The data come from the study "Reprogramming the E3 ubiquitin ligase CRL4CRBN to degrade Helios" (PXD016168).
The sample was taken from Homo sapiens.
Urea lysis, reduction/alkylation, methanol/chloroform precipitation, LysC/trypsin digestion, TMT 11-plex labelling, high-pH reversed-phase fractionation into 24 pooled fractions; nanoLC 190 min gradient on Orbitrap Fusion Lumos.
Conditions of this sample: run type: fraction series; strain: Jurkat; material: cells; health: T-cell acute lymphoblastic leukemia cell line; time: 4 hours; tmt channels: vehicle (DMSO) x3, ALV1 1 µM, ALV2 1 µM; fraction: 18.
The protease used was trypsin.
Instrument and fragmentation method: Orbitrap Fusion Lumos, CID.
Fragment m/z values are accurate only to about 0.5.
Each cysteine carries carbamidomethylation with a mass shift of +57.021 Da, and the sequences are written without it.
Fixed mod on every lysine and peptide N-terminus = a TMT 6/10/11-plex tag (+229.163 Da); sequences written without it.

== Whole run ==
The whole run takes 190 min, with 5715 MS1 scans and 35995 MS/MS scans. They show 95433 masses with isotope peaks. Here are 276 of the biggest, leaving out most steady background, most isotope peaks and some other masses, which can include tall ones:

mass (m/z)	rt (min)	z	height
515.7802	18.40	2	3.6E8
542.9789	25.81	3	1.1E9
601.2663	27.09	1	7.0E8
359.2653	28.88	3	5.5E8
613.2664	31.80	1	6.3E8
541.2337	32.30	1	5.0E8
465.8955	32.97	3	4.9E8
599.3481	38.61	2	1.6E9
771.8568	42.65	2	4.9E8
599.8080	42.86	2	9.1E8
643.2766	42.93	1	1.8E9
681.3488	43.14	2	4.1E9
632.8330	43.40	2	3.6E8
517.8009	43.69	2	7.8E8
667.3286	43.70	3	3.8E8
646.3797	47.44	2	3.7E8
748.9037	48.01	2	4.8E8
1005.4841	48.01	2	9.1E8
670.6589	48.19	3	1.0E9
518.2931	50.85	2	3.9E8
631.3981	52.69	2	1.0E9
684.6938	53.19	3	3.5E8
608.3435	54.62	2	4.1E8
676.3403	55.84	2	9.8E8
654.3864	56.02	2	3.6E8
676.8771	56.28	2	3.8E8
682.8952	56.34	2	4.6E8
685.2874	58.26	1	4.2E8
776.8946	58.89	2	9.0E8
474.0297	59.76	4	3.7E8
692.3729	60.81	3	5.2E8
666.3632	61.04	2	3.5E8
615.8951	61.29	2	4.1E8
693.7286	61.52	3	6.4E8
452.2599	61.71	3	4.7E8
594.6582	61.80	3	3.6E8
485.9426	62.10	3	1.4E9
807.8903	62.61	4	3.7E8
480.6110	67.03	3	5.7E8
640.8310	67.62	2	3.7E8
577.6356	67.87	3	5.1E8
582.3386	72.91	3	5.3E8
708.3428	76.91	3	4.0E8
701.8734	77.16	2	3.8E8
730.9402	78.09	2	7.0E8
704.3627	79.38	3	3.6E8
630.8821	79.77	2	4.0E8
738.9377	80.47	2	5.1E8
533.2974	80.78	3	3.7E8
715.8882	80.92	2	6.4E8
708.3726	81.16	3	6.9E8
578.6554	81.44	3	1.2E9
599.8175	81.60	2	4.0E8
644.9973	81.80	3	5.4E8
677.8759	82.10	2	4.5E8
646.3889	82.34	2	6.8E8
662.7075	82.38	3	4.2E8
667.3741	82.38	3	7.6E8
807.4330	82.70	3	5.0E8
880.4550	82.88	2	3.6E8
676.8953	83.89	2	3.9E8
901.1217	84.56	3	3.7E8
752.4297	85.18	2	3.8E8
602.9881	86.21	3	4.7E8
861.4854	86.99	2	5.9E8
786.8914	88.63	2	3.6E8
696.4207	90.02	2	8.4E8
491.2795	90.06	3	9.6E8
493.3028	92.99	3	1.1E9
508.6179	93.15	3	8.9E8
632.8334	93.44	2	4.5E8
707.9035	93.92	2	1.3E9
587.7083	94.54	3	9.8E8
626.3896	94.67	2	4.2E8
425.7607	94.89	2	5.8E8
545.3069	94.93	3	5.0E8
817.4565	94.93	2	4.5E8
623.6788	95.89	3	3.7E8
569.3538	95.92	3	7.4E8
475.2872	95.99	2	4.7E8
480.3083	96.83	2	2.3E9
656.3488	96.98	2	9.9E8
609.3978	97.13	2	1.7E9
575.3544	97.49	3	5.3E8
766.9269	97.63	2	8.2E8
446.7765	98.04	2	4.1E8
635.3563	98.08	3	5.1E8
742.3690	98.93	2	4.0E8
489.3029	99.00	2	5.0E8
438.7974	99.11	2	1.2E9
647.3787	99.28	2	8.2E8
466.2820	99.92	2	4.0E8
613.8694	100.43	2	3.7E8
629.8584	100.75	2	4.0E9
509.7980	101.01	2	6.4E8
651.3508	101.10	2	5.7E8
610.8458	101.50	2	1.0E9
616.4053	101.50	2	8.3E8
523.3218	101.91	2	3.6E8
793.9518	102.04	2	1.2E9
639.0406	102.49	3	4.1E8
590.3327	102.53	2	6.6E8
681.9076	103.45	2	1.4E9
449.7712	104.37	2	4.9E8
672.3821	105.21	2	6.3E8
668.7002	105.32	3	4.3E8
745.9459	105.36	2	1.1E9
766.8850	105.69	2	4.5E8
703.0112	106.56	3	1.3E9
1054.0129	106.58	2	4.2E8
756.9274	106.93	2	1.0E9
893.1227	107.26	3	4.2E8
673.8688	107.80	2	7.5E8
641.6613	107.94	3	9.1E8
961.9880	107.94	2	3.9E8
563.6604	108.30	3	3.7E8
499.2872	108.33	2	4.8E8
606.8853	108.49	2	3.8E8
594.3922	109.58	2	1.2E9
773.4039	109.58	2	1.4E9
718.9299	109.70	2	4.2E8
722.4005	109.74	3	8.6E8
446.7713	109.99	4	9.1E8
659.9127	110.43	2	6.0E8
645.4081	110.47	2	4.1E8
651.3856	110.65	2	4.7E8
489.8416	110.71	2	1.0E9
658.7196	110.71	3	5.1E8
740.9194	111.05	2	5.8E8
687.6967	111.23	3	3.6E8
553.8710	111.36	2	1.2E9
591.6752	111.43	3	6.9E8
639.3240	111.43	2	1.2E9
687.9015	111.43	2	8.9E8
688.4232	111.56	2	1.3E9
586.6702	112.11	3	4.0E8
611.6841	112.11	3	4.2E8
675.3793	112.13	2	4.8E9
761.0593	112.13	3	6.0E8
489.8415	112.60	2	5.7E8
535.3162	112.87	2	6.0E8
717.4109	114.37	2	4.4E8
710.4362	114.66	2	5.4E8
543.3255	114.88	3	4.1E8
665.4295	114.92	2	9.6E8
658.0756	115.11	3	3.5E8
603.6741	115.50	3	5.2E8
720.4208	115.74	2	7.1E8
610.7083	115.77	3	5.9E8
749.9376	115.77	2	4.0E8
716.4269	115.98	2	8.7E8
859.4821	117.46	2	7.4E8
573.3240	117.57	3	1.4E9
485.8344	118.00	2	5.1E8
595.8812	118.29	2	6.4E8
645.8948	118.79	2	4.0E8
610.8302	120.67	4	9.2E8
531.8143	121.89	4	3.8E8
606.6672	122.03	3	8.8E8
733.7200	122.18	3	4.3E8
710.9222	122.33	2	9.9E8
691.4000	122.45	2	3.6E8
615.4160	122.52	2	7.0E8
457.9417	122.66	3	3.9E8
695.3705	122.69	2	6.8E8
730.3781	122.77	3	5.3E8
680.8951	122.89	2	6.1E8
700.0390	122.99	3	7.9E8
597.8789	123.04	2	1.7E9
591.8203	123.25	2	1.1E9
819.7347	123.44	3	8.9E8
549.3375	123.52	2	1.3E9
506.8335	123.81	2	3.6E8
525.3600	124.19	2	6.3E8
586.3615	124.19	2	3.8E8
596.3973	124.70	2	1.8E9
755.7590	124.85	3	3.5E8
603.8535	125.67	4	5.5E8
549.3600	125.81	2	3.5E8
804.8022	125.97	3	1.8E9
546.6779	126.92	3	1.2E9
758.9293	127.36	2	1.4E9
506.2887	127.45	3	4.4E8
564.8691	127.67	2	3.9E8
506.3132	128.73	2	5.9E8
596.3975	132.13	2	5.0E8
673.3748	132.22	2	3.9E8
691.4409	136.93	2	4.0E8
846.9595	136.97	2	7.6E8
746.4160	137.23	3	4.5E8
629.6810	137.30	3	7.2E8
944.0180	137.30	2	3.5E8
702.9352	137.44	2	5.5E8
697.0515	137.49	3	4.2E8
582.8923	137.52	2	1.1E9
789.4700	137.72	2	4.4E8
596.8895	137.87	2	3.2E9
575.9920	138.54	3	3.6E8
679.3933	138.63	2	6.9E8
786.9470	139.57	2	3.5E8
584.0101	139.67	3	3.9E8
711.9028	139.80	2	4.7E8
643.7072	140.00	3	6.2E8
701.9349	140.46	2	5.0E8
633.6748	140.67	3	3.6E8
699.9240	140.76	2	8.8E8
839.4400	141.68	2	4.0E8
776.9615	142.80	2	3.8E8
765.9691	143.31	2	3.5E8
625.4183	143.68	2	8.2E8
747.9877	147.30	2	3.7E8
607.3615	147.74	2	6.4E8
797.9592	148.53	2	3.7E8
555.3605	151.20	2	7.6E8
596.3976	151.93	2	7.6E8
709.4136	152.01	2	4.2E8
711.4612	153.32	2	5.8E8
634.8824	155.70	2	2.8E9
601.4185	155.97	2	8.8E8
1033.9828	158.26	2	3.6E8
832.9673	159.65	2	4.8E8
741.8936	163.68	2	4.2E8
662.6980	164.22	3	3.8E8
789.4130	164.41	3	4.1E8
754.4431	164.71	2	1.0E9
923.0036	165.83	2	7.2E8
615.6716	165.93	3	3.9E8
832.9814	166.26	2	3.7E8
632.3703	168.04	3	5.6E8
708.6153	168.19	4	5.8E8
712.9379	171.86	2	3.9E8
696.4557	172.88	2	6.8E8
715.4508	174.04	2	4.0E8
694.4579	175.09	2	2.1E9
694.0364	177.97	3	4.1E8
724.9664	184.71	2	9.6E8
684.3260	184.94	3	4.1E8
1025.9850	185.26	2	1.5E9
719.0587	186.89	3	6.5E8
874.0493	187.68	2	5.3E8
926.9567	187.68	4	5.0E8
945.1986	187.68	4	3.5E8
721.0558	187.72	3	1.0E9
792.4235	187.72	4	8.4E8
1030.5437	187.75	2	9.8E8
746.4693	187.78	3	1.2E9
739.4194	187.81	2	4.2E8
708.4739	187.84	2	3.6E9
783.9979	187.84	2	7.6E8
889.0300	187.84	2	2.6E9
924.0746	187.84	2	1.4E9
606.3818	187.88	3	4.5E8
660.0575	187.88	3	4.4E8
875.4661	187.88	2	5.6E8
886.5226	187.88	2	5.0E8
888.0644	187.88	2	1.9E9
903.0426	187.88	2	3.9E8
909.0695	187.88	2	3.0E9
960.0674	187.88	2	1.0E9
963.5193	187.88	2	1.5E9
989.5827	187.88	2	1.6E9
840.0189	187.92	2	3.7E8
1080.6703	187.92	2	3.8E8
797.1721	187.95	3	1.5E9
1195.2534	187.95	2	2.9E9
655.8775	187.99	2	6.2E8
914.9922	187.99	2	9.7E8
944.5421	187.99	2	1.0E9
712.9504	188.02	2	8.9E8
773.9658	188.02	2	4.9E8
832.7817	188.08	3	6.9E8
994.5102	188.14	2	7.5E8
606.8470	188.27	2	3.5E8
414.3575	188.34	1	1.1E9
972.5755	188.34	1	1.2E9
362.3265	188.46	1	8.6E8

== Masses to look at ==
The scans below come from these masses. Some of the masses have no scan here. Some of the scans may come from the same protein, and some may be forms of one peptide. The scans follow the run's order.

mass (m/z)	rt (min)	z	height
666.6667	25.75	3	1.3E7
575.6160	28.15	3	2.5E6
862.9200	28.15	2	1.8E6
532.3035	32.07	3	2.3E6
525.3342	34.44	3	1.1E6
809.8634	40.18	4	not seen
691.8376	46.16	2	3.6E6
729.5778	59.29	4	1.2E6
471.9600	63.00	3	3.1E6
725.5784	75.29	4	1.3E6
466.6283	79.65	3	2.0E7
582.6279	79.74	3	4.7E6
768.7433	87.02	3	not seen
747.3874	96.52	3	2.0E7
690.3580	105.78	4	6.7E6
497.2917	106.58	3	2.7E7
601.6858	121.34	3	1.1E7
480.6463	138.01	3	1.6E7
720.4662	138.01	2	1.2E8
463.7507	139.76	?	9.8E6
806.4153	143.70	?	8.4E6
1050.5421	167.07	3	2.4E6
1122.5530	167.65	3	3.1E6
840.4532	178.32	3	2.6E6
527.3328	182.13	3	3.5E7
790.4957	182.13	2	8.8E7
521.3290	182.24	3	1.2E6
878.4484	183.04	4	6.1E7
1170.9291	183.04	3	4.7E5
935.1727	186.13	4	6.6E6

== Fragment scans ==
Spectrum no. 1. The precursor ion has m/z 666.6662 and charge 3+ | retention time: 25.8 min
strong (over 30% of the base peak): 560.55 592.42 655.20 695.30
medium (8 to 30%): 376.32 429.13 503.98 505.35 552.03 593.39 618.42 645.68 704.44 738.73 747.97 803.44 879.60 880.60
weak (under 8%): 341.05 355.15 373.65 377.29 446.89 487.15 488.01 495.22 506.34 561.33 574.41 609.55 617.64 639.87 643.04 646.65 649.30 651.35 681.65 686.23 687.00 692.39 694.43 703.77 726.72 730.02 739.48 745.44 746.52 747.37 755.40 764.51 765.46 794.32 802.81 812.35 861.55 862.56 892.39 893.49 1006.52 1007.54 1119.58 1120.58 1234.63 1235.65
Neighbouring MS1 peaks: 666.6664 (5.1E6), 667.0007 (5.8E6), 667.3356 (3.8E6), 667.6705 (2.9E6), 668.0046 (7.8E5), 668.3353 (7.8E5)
Labelled peaks: 376.32 y1; 505.35 y2; 592.42 y3; 764.51 y5; 879.60 y6; 745.44 b5; 892.39 b6; 1006.52 b7; 503.98 b7^2; 1119.58 b8; 560.55 b8^2; 1234.63 b9; 574.41 y3-H2O; 746.52 y5-H2O; 861.55 y6-H2O; 1235.65 y9-H2O; 695.30 b11-H2O^2; 377.29 y1 isotope; 506.34 y2 isotope; 593.39 y3 isotope; 893.49 b6 isotope
Matches: {"GESNQM[Oxidation]NLDTASEK": 0.99}
From: E3 ubiquitin-protein ligase RING2 (RNF2, Q99496)

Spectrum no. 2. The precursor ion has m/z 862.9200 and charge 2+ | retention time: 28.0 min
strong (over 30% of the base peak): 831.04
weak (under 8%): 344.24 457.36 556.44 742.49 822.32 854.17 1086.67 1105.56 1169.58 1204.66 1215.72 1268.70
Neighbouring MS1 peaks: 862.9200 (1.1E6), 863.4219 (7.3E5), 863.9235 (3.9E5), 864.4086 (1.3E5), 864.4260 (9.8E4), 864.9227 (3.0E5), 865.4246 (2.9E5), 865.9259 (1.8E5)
Labelled peaks: 1169.58 y10; 344.24 b1; 457.36 b2; 556.44 b3; 742.49 b5; 1086.67 b8; 1215.72 b9; 854.17 precursor-H2O^2
Matches: {"NLVGETNEETSM[Oxidation]R": 0.90}
From: ATP-dependent RNA helicase DHX8 (DHX8, Q14562)

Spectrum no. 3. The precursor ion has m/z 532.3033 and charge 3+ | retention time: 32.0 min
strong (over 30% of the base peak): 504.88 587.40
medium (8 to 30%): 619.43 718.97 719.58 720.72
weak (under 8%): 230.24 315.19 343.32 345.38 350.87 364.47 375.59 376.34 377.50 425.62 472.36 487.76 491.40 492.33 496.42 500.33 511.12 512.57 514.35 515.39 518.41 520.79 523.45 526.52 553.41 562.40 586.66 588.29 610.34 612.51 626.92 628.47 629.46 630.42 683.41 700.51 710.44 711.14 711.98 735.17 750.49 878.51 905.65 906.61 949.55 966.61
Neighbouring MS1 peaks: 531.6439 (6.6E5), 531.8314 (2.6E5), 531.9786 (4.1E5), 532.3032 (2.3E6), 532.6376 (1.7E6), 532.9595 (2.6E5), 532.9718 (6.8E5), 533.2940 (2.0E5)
Labelled peaks: 376.34 y1; 504.88 y6^2; 562.40 y7^2; 626.92 y8^2; 472.36 b2; 587.40 b3; 750.49 b4; 878.51 b5; 949.55 b6; 610.34 b8^2; 515.39 y2-NH3; 628.47 y3-H2O; 629.46 y3-NH3; 700.51 y4-NH3; 523.45 b7-H2O^2; 377.50 y1 isotope; 588.29 b3 isotope; 630.42 y3-NH3 isotope
Matches: {"LEDYQANRK": 0.99}
From: Nuclear pore complex protein Nup98-Nup96 (NUP98, P52948)

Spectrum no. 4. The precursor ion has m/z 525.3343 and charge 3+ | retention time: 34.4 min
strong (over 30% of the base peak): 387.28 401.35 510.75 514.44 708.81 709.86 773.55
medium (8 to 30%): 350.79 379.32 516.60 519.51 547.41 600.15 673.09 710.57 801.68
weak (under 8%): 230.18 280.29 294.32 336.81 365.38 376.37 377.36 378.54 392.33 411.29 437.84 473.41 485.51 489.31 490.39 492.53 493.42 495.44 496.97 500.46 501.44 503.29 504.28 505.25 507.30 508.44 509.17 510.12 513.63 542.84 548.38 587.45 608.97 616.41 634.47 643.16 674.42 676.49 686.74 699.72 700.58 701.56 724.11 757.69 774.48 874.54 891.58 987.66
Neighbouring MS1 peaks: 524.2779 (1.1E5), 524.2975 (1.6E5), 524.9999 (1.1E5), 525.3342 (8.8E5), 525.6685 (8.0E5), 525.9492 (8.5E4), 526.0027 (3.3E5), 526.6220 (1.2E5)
Labelled peaks: 376.37 y1; 490.39 y2; 547.41 y3; 676.49 y4; 773.55 y5; 387.28 y5^2; 874.54 y6; 987.66 y7; 587.45 b1; 294.32 b1^2; 700.58 b2; 350.79 b2^2; 801.68 b3; 401.35 b3^2; 514.44 b5^2; 542.84 b6^2; 600.15 b7^2; 473.41 y2-NH3; 519.51 precursor-H2O^3; 377.36 y1 isotope; 548.38 y3 isotope; 701.56 b2 isotope; 774.48 y5 isotope
Matches: {"KLTPEGNK": 0.99}
From: TBC1 domain family member 2B (TBC1D2B, Q9UPU7)

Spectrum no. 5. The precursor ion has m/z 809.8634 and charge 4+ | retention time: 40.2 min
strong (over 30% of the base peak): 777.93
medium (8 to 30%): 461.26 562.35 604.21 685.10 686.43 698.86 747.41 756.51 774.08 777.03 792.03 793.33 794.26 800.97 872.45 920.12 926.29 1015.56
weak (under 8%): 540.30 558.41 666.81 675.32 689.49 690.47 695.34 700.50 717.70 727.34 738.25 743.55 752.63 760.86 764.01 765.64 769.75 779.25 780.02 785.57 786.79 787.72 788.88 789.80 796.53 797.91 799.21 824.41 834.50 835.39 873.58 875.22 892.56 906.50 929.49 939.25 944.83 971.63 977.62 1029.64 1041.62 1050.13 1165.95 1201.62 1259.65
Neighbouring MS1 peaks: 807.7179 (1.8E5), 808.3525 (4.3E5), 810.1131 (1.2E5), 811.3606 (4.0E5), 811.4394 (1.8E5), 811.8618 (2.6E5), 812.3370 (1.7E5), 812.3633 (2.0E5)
Labelled peaks: 461.26 y4; 562.35 y5; 675.32 y6; 835.39 y7; 906.50 y8; 977.62 y9; 698.86 y13^2; 747.41 y14^2; 872.45 b12^2; 971.63 b14^2; 777.93 b18^3; 1201.62 b19^2; 926.29 b22^3
Matches: {"HVDAHYYEQNEQPTGTCAACITGDNR": 0.99}
From: Adenosine kinase (ADK, P55263)

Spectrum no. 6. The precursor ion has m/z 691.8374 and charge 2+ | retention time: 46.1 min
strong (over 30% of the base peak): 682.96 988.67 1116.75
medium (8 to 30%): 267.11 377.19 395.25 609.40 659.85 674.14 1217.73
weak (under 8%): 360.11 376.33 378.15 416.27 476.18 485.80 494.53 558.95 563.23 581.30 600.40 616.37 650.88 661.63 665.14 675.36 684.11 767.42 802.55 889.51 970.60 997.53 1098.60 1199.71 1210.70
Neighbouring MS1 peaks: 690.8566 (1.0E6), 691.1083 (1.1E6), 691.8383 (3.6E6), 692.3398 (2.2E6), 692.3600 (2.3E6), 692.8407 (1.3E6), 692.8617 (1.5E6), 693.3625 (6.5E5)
Labelled peaks: 267.11 y2; 395.25 y3; 581.30 y5; 767.42 y7; 616.37 b4; 802.55 b6; 889.51 b7; 988.67 b8; 1116.75 b9; 1217.73 b10; 377.19 y3-H2O; 970.60 b8-H2O; 1199.71 b10-H2O; 682.96 precursor-H2O^2
Matches: {"GESLADSVQTM[Oxidation]": 0.99}
From: Multifunctional protein CAD (CAD, P27708)

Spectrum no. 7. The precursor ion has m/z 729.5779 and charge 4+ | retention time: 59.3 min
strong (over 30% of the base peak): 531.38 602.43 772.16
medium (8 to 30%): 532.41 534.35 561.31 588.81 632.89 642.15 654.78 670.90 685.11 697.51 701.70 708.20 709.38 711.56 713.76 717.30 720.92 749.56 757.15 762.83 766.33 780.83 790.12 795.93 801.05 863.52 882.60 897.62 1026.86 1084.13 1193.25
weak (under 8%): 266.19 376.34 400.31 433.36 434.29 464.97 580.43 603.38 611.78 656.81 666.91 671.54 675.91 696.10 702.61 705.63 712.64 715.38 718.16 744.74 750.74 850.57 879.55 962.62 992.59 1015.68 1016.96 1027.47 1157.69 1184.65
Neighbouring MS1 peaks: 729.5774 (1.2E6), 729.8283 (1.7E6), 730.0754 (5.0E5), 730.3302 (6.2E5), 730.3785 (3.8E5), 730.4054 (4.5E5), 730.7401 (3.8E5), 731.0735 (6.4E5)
Labelled peaks: 531.38 y5; 266.19 y5^2; 602.43 y6; 749.56 y7; 863.52 y8; 992.59 y9; 534.35 b3; 671.54 b4; 400.31 b5^2; 464.97 b6^2; 670.90 b9^2; 801.05 b11^2; 882.60 b12^2; 588.81 b12^3; 962.62 b13^2; 642.15 b13^3; 1026.86 b14^2; 685.11 b14^3; 1084.13 b15^2; 1157.69 b16^2; 772.16 b16^3; 1193.25 b17^2; 795.93 b17^3; 532.41 y5 isotope; 603.38 y6 isotope; 750.74 y7 isotope
Matches: {"CGSHQEFQHIM[Oxidation]YCENFAPGTTR": 0.99}
From: Nuclear factor of activated T-cells, cytoplasmic 2 (NFATC2, Q13469)

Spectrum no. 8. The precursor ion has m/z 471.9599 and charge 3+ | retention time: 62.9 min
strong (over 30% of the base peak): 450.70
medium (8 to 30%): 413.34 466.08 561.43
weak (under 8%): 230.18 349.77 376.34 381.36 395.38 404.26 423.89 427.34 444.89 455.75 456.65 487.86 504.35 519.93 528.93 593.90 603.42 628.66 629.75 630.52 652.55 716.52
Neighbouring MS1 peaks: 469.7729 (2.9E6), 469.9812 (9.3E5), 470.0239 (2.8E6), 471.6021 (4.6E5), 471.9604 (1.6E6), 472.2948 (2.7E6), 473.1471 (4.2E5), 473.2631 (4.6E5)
Labelled peaks: 376.34 y1; 504.35 y2; 561.43 y3; 716.52 b4; 427.34 b5^2; 455.75 b6^2; 466.08 precursor-H2O^3
Matches: {"LLM[Oxidation]LHGQK": 0.99}
From: Periodic tryptophan protein 2 homolog (PWP2, Q15269)

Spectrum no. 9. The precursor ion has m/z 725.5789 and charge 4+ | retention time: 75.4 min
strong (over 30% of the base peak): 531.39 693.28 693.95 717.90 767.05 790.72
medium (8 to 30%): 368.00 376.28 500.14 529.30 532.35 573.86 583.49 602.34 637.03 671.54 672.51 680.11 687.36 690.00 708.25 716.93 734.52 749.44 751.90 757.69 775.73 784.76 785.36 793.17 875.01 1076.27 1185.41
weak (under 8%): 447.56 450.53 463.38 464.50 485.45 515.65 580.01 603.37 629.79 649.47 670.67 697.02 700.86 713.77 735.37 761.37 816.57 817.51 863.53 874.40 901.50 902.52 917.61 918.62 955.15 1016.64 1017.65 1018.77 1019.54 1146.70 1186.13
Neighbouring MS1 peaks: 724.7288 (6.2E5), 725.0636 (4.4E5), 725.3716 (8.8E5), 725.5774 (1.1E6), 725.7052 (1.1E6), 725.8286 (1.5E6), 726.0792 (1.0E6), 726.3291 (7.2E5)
Compared with scan 7, this peptide measures about 16.00 Da lighter. Shared peaks include that scan's b4, y5, y6, y7 and y8. Moved by the same mass, divided by the ion's charge: scan 7's b11^2 to 793.17, b12^2 to 874.40, b12^3 to 583.49, b13^3 to 637.03, b15^2 to 1076.27.
Labelled peaks: 531.39 y5; 602.34 y6; 749.44 y7; 863.53 y8; 671.54 b4; 793.17 b11^2; 874.40 b12^2; 583.49 b12^3; 637.03 b13^3; 1076.27 b15^2; 717.90 b15^3; 767.05 b16^3; 1185.41 b17^2; 790.72 b17^3; 529.30 b11^3 or b7-H2O^2; 532.35 y5 isotope; 603.37 y6 isotope
Matches: {"CGSHQEFQHIMYCENFAPGTTR": 0.99}
From: Nuclear factor of activated T-cells, cytoplasmic 2 (NFATC2, Q13469)

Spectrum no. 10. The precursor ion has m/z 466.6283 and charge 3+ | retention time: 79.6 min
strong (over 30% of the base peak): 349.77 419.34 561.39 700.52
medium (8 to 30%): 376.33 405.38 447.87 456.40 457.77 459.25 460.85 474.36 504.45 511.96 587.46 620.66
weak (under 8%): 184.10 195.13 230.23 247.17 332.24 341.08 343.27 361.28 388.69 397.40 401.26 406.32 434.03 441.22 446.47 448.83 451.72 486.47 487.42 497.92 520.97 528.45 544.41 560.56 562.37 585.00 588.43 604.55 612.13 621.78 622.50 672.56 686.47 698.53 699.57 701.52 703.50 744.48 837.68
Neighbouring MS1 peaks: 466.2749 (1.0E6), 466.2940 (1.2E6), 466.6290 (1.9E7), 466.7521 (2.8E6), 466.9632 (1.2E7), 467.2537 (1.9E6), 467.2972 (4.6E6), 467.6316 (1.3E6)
Compared with scan 8, this peptide measures about 15.99 Da lighter. The peaks in common include that scan's y1, y2 and y3. Shifted by that mass, divided by the ion's charge: that scan's b4 to 700.52, b5^2 to 419.34, b6^2 to 447.87.
Labelled peaks: 376.33 y1; 504.45 y2; 561.39 y3; 698.53 y4; 349.77 y4^2; 528.45 y7^2; 343.27 b1; 456.40 b2; 587.46 b3; 700.52 b4; 419.34 b5^2; 447.87 b6^2; 511.96 b7^2; 487.42 y2-NH3; 544.41 y3-NH3; 460.85 precursor-H2O^3; 562.37 y3 isotope; 588.43 b3 isotope; 699.57 y4 isotope; 701.52 b4 isotope
Matches: {"LLMLHGQK": 0.99}
From: Periodic tryptophan protein 2 homolog (PWP2, Q15269)

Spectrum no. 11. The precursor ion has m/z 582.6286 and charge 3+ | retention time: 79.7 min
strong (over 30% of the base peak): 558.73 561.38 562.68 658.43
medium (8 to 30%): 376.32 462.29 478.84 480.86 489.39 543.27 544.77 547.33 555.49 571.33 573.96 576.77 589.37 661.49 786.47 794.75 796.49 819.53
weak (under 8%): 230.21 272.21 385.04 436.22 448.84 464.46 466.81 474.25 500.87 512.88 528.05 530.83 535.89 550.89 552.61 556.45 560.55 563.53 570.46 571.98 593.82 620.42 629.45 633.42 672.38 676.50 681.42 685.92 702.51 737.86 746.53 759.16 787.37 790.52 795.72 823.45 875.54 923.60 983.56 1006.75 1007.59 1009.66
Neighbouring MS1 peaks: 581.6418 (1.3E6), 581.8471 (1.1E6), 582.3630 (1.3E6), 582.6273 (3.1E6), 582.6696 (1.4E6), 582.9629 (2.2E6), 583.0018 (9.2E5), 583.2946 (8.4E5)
Labelled peaks: 272.21 y2; 571.33 y4; 658.43 y5; 786.47 y6; 923.60 y7; 462.29 y7^2; 474.25 b2; 589.37 b3; 676.50 b4; 823.45 b5; 480.86 b6^2; 544.77 b7^2; 681.42 b9^2; 737.86 b10^2; 561.38 a3; 576.77 precursor-H2O^3; 787.37 y6 isotope
Matches: {"MIDSM[Oxidation]HQSWLPR": 0.99}
From: ATP-dependent RNA helicase DDX51 (DDX51, Q8N8A6)

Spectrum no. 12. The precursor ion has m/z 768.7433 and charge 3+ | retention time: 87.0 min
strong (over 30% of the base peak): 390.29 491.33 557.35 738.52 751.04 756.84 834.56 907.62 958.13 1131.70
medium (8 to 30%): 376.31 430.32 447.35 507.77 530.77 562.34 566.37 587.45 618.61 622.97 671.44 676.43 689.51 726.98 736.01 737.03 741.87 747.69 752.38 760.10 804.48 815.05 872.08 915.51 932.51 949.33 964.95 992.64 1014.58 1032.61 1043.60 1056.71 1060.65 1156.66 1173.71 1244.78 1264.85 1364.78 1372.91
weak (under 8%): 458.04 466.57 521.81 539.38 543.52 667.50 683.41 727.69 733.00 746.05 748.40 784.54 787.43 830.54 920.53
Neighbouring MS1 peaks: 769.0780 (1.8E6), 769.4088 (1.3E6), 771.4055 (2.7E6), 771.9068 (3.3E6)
Labelled peaks: 390.29 y3; 491.33 y4; 562.34 y5; 676.43 y6; 804.48 y7; 932.51 y8; 1060.65 y9; 530.77 y9^2; 1173.71 y10; 587.45 y10^2; 736.01 y13^2; 430.32 b2; 671.44 b5; 834.56 b6; 1032.61 b8; 1131.70 b9; 1244.78 b10; 622.97 b10^2; 1372.91 b11; 751.04 b12^2; 815.05 b13^2; 872.08 b14^2; 907.62 b15^2; 958.13 b16^2; 787.43 y7-NH3; 915.51 y8-NH3; 1043.60 y9-NH3; 521.81 y9-H2O^2; 1156.66 y10-NH3; 726.98 y13-H2O^2; 1014.58 b8-H2O; 557.35 b9-H2O^2; 992.64 b17-H2O^2; 1056.71 b18-H2O^2; 566.37 b4-H2O or b9^2
Matches: {"LSPGSYPTVIQQQNATSQR": 0.99}
From: Nuclear factor of activated T-cells, cytoplasmic 2 (NFATC2, Q13469)

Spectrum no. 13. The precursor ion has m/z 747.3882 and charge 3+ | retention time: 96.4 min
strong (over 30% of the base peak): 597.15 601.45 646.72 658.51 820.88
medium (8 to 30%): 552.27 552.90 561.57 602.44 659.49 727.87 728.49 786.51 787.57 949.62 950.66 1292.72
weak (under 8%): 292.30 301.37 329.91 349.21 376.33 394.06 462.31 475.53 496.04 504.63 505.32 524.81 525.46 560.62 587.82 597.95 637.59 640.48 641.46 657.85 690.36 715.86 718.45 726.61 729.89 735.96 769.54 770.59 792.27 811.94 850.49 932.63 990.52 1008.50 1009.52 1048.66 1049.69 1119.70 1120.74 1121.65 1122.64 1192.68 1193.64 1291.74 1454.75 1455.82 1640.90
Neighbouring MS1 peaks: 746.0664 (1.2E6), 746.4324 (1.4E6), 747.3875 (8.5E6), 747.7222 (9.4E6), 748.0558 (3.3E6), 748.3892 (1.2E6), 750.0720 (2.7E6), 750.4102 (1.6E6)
Labelled peaks: 376.33 y1; 601.45 y3; 301.37 y3^2; 658.51 y4; 329.91 y4^2; 786.51 y5; 949.62 y6; 475.53 y6^2; 1048.66 y7; 1119.70 y8; 560.62 y8^2; 690.36 b4; 850.49 b5; 1008.50 b7; 1121.65 b8; 561.57 b8^2; 1192.68 b9; 597.15 b9^2; 1291.74 b10; 646.72 b10^2; 1454.75 b11; 727.87 b11^2; 820.88 b13^2; 640.48 y4-H2O; 769.54 y5-NH3; 932.63 y6-NH3; 990.52 b7-H2O; 587.82 b9-H2O^2; 637.59 b10-H2O^2; 462.31 a2; 602.44 y3 isotope; 659.49 y4 isotope; 770.59 y5-NH3 isotope; 787.57 y5 isotope; 1009.52 b7 isotope; 1120.74 y8 isotope; 1193.64 b9 isotope
Matches: {"MEEACGTIAVYQGPQK": 0.99}
From: Ras GTPase-activating protein 2 (RASA2, Q15283)

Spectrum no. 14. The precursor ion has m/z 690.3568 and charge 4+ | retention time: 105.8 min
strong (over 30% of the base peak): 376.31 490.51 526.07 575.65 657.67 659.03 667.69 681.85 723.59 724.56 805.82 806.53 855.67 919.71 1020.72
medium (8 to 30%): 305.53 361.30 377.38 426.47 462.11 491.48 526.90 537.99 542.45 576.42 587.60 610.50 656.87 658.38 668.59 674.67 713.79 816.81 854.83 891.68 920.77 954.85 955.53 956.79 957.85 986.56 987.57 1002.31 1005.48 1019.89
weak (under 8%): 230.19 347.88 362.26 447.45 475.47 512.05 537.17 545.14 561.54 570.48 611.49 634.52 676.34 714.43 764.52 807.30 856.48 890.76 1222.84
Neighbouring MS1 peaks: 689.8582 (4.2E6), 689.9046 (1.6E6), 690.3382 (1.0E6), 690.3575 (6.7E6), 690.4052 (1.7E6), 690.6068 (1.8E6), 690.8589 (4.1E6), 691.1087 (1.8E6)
Labelled peaks: 376.31 y1; 610.50 y3; 587.60 y8^2; 723.59 y10^2; 805.82 y11^2; 854.83 y12^2; 570.48 y12^3; 890.76 y13^2; 954.85 y15^2; 426.47 b6^2; 462.11 b7^2; 490.51 b8^2; 526.07 b9^2; 575.65 b10^2; 656.87 b11^2; 713.79 b12^2; 305.53 b4^2 or y3^2; 611.49 y3 isotope
Matches: {"QHGGLEAGAVYICTEDAFPHK": 0.99}
From: DNA repair protein XRCC3 (XRCC3, O43542)

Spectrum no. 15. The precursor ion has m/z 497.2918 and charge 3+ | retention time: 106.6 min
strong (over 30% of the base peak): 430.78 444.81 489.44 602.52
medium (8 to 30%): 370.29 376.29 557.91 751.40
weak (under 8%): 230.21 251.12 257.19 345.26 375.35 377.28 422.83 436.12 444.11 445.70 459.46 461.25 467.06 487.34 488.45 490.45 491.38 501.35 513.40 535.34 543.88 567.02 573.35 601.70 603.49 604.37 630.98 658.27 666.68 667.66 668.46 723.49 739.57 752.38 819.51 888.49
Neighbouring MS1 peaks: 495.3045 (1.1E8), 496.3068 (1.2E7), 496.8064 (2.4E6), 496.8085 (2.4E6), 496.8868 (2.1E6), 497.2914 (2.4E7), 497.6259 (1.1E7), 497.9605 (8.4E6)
Labelled peaks: 376.29 y1; 489.44 y2; 602.52 y3; 739.57 y4; 370.29 y4^2; 444.11 y5^2; 573.35 y7^2; 345.26 b1; 604.37 b3; 751.40 b4; 888.49 b5; 444.81 b5^2; 501.35 b6^2; 557.91 b7^2; 491.38 precursor-H2O^3; 377.28 y1 isotope; 490.45 y2 isotope; 603.49 y3 isotope; 752.38 b4 isotope
Matches: {"DVCFHLLK": 0.99}
From: Nuclear pore complex protein Nup98-Nup96 (NUP98, P52948)

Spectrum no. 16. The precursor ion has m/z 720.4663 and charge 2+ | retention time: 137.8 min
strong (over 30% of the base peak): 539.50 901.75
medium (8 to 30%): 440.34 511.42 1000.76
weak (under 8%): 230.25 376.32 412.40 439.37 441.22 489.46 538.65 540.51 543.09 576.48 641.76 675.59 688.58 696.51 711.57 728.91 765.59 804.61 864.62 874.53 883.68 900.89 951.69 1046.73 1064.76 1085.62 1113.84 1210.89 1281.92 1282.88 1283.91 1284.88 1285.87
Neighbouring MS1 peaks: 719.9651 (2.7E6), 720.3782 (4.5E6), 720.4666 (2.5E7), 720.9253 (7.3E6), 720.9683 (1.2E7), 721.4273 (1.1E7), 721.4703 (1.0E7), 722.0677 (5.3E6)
Labelled peaks: 376.32 y1; 489.46 y2; 576.48 y3; 675.59 y4; 901.75 y6; 1000.76 y7; 1113.84 y8; 440.34 b2; 539.50 b3; 765.59 b5; 864.62 b6; 951.69 b7; 1064.76 b8; 883.68 y6-H2O; 1046.73 b8-H2O; 412.40 a2; 511.42 a3; 711.57 precursor-H2O^2; 441.22 b2 isotope; 540.51 b3 isotope
Matches: {"PLVPEVSIK": 0.99}
From: Multifunctional protein CAD (CAD, P27708)

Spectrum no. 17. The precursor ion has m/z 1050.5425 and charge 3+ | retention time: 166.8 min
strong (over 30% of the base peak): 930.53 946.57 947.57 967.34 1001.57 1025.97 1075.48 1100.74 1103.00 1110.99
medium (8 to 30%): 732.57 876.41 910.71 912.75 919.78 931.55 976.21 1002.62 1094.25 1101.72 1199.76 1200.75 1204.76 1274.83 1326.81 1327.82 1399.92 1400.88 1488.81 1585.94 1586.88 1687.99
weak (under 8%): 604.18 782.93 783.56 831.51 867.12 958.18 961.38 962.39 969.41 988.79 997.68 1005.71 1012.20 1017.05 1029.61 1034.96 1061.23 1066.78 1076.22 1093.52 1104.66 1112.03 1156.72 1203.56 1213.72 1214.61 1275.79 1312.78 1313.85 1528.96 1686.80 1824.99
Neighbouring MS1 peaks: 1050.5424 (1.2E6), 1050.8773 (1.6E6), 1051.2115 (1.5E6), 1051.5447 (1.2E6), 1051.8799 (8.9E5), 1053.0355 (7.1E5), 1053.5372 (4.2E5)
Labelled peaks: 930.53 y8; 1001.57 y9; 1100.74 y10; 1199.76 y11; 1312.78 y12; 1399.92 y13; 1528.96 y14; 1585.94 y15; 912.75 y17^2; 997.68 y19^2; 1103.00 y21^2; 831.51 b5; 946.57 b6; 1156.72 b8; 1213.72 b9; 1326.81 b10; 732.57 b11^2; 782.93 b12^2; 876.41 b14^2; 919.78 b15^2; 976.21 b16^2; 1025.97 b17^2; 1075.48 b18^2; 1110.99 b19^2; 988.79 y19-H2O^2; 867.12 b14-H2O^2; 910.71 b15-H2O^2; 967.34 b16-H2O^2; 931.55 y8 isotope; 947.57 b6 isotope; 1002.62 y9 isotope; 1101.72 y10 isotope; 1200.75 y11 isotope; 1214.61 b9 isotope; 1313.85 y12 isotope; 1327.82 b10 isotope; 1400.88 y13 isotope; 1586.88 y15 isotope
Matches: {"NMENLDPLGIHTGESIVVAPSQTLNDR": 0.99}
From: Multifunctional protein CAD (CAD, P27708)

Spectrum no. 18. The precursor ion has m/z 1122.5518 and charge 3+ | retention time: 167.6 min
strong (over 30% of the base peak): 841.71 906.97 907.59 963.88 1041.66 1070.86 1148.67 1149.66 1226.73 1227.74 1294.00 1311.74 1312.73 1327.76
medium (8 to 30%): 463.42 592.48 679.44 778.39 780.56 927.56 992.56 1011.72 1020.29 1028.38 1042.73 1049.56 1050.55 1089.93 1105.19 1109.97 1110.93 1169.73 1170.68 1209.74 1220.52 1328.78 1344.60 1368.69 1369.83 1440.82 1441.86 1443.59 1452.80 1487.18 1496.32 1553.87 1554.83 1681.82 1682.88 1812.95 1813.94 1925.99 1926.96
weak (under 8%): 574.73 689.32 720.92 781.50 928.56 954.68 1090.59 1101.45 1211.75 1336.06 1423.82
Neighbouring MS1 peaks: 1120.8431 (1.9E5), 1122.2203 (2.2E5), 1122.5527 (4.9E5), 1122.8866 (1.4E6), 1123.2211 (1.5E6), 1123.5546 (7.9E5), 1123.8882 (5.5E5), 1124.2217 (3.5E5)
Labelled peaks: 463.42 y2; 592.48 y3; 679.44 y4; 780.56 y5; 927.56 y6; 1041.66 y7; 1169.73 y8; 1226.73 y9; 1327.76 y10; 1440.82 y11; 720.92 y11^2; 1028.38 y17^2; 1109.97 y18^2; 689.32 b4; 1049.56 b7; 1148.67 b8; 1311.74 b9; 1368.69 b10; 1681.82 b13; 841.71 b13^2; 1925.99 b15; 963.88 b15^2; 1020.29 b16^2; 1070.86 b17^2; 1220.52 b20^2; 1294.00 b21^2; 1344.60 b22^2; 1209.74 y9-NH3; 1423.82 y11-NH3; 954.68 b15-H2O^2; 906.97 b14^2 or y14^2; 1553.87 b12 or y12; 1812.95 b14 or y14; 781.50 y5 isotope; 928.56 y6 isotope; 1042.73 y7 isotope; 1050.55 b7 isotope; 1149.66 b8 isotope; 1170.68 y8 isotope; 1227.74 y9 isotope; 1312.73 b9 isotope; 1328.78 y10 isotope; 1369.83 b10 isotope; 1441.86 y11 isotope; 1682.88 b13 isotope; 1926.96 b15 isotope
Matches: {"QDTDSCLVYGGQQMILTGQNFTSESK": 0.99}
From: Nuclear factor of activated T-cells, cytoplasmic 2 (NFATC2, Q13469)

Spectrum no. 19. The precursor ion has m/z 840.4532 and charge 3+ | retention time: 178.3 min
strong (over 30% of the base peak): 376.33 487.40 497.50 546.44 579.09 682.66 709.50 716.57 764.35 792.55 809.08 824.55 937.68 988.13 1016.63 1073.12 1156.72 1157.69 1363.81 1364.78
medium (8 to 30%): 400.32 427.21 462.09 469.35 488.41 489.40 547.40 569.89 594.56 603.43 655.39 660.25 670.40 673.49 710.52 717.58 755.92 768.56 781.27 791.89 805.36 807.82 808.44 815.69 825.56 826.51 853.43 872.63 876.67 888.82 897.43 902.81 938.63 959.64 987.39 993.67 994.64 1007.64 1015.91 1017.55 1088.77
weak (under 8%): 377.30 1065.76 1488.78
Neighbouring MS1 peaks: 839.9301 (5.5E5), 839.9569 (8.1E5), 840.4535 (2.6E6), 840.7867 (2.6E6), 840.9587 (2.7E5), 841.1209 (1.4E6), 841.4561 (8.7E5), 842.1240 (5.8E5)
Labelled peaks: 376.33 y1; 489.40 y2; 546.44 y3; 709.50 y4; 824.55 y5; 937.68 y6; 1363.81 y10; 682.66 y10^2; 764.35 y11^2; 876.67 y14^2; 400.32 b2; 487.40 b3; 768.56 b6; 993.67 b9; 497.50 b9^2; 1156.72 b10; 579.09 b10^2; 791.89 b14^2; 673.49 y10-H2O^2; 959.64 y16-H2O^2; 569.89 b10-H2O^2; 469.35 b3-H2O or y6^2; 377.30 y1 isotope; 547.40 y3 isotope; 710.52 y4 isotope; 938.63 y6 isotope; 994.64 b9 isotope
Matches: {"VASPPSGPAYPDDVLDYGLK": 0.99}
From: Nuclear factor of activated T-cells, cytoplasmic 2 (NFATC2, Q13469)

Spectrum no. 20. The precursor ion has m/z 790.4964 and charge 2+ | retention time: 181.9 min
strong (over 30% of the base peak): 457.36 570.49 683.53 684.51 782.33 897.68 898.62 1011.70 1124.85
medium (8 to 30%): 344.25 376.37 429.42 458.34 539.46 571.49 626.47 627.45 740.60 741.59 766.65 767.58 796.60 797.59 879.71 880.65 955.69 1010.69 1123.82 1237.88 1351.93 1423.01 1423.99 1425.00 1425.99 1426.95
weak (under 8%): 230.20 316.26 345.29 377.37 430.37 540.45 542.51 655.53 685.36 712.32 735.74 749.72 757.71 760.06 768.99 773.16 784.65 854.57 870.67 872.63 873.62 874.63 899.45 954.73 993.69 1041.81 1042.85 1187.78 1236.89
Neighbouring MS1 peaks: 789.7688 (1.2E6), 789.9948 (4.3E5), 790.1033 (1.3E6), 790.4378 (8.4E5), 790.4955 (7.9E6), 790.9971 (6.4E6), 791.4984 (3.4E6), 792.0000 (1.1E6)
Labelled peaks: 376.37 y1; 539.46 y2; 626.47 y3; 796.60 y5; 1010.69 y7; 1123.82 y8; 1236.89 y9; 344.25 b1; 457.36 b2; 570.49 b3; 784.65 b5; 954.73 b7; 1041.81 b8; 993.69 y7-NH3; 766.65 b5-H2O; 767.58 b5-NH3; 879.71 b6-H2O; 880.65 b6-NH3; 1187.78 b9-NH3; 316.26 a1; 429.42 a2; 542.51 a3; 655.53 a4; 683.53 b4 or y4; 897.68 y6 or b6; 377.37 y1 isotope; 458.34 b2 isotope
Matches: {"NILLTIGSYK": 0.99}
From: Multifunctional protein CAD (CAD, P27708)

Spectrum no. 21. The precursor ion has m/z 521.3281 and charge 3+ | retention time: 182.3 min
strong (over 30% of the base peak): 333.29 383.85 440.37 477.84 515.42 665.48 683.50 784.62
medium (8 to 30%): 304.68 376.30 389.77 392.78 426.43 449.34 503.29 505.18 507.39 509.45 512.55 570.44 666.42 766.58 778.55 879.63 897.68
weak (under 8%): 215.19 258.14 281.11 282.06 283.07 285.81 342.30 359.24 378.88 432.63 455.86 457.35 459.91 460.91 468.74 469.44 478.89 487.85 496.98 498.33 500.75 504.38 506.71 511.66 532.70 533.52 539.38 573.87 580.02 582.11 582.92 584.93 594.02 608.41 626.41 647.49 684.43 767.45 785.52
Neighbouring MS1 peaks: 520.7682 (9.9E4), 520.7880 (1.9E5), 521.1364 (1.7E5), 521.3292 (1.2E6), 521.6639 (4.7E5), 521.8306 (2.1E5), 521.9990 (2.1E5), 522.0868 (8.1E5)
Labelled peaks: nothing assigned
Matches: no peptide assigned

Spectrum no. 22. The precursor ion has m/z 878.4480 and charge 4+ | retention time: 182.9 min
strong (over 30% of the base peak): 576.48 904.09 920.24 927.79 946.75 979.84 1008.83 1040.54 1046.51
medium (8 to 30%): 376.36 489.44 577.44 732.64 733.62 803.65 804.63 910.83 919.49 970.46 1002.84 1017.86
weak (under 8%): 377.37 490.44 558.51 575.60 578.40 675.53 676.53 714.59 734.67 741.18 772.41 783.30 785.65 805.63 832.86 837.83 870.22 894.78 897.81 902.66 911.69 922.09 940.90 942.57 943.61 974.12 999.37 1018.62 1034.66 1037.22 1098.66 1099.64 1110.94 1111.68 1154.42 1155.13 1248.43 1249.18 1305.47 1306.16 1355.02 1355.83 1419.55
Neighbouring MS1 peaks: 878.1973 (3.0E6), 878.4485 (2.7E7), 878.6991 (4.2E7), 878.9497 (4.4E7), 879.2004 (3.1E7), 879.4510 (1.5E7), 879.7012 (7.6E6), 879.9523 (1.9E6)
Labelled peaks: 376.36 y1; 489.44 y2; 576.48 y3; 675.53 y4; 732.64 y5; 803.65 y6; 902.66 y7; 974.12 y17^2; 919.49 b15^2; 1017.86 b17^2; 1110.94 b18^2; 1154.42 b19^2; 1248.43 b21^2; 558.51 y3-H2O; 910.83 b15-H2O^2; 377.37 y1 isotope; 490.44 y2 isotope; 577.44 y3 isotope; 676.53 y4 isotope; 733.62 y5 isotope; 804.63 y6 isotope
Matches: {"SCHGWVLGEHGDSSVPVWSGMNVAGVSLK": 0.99}
From: L-lactate dehydrogenase A chain (LDHA, P00338)

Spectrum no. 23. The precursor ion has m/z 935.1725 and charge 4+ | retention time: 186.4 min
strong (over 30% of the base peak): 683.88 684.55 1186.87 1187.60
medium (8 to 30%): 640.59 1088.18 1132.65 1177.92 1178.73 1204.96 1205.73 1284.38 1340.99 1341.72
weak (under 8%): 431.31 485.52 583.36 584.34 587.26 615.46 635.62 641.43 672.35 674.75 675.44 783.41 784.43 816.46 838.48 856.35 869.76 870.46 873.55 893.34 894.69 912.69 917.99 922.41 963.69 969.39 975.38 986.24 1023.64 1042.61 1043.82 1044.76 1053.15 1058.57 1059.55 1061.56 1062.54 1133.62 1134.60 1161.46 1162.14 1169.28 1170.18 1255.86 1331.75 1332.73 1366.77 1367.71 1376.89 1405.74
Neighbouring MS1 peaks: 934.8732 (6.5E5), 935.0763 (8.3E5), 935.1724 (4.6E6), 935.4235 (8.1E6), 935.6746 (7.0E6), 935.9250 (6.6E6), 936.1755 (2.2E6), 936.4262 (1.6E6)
Labelled peaks: 583.36 y5; 783.41 y7; 1061.56 y9; 1132.65 y10; 1366.77 y12; 683.88 y12^2; 838.48 y15^2; 1204.96 y21^2; 1340.99 y24^2; 431.31 b3; 615.46 b5; 672.35 b6; 816.46 b8; 873.55 b9; 1058.57 b12; 1186.87 b24^2; 1177.92 b24-H2O^2 or b24-NH3^2; 784.43 y7 isotope; 1059.55 b12 isotope; 1062.54 y9 isotope; 1133.62 y10 isotope
Matches: {"GSGPSGGSGGGANGTSFSYTFHGDPHAMFAEFFGGR": 0.99}
From: DnaJ homolog subfamily B member 1 (DNAJB1, P25685)

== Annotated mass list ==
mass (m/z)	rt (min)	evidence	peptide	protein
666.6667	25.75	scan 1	GESNQM[Oxidation]NLDTASEK	RNF2
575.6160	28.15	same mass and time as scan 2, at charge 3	NLVGETNEETSM[Oxidation]R	DHX8
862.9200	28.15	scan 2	NLVGETNEETSM[Oxidation]R	DHX8
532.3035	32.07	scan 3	LEDYQANRK	NUP98
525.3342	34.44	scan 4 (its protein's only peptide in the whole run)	KLTPEGNK	TBC1D2B (rests on one peptide)
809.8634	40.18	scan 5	HVDAHYYEQNEQPTGTCAACITGDNR	ADK
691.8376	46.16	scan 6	GESLADSVQTM[Oxidation]	CAD
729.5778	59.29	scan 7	CGSHQEFQHIM[Oxidation]YCENFAPGTTR	NFATC2
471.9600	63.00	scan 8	LLM[Oxidation]LHGQK	PWP2
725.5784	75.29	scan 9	CGSHQEFQHIMYCENFAPGTTR	NFATC2
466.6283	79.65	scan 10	LLMLHGQK	PWP2
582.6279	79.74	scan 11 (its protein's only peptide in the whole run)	MIDSM[Oxidation]HQSWLPR	DDX51 (rests on one peptide)
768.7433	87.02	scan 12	LSPGSYPTVIQQQNATSQR	NFATC2
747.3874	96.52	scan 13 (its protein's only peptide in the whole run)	MEEACGTIAVYQGPQK	RASA2 (rests on one peptide)
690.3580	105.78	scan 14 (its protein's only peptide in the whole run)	QHGGLEAGAVYICTEDAFPHK	XRCC3 (rests on one peptide)
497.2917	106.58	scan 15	DVCFHLLK	NUP98
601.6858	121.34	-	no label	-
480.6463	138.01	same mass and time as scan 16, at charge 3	PLVPEVSIK	CAD
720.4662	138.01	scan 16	PLVPEVSIK	CAD
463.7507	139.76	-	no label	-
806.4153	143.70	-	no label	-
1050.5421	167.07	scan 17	NMENLDPLGIHTGESIVVAPSQTLNDR	CAD
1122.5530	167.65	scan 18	QDTDSCLVYGGQQMILTGQNFTSESK	NFATC2
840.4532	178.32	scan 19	VASPPSGPAYPDDVLDYGLK	NFATC2
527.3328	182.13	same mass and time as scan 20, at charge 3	NILLTIGSYK	CAD
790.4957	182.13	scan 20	NILLTIGSYK	CAD
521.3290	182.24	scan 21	no label	-
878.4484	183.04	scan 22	SCHGWVLGEHGDSSVPVWSGMNVAGVSLK	LDHA
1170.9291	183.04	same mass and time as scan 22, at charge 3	SCHGWVLGEHGDSSVPVWSGMNVAGVSLK	LDHA
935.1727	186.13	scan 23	GSGPSGGSGGGANGTSFSYTFHGDPHAMFAEFFGGR	DNAJB1

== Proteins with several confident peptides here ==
- Scans 3 and 15: 2 peptides of Nuclear pore complex protein Nup98-Nup96 (NUP98, P52948). These scans cover residues 205-213 and 1490-1497 of its 1817 residues.
- Scans 6, 16, 17 and 20: 4 peptides of Multifunctional protein CAD (CAD, P27708). These scans cover residues 157-165, 617-643, 1314-1323 and 2004-2014 of its 2225 residues.
- Scans 7, 9, 12, 18 and 19: 4 peptides of Nuclear factor of activated T-cells, cytoplasmic 2 (NFATC2, Q13469). These scans cover residues 51-70, 583-608, 822-843 and 855-873 of its 925 residues.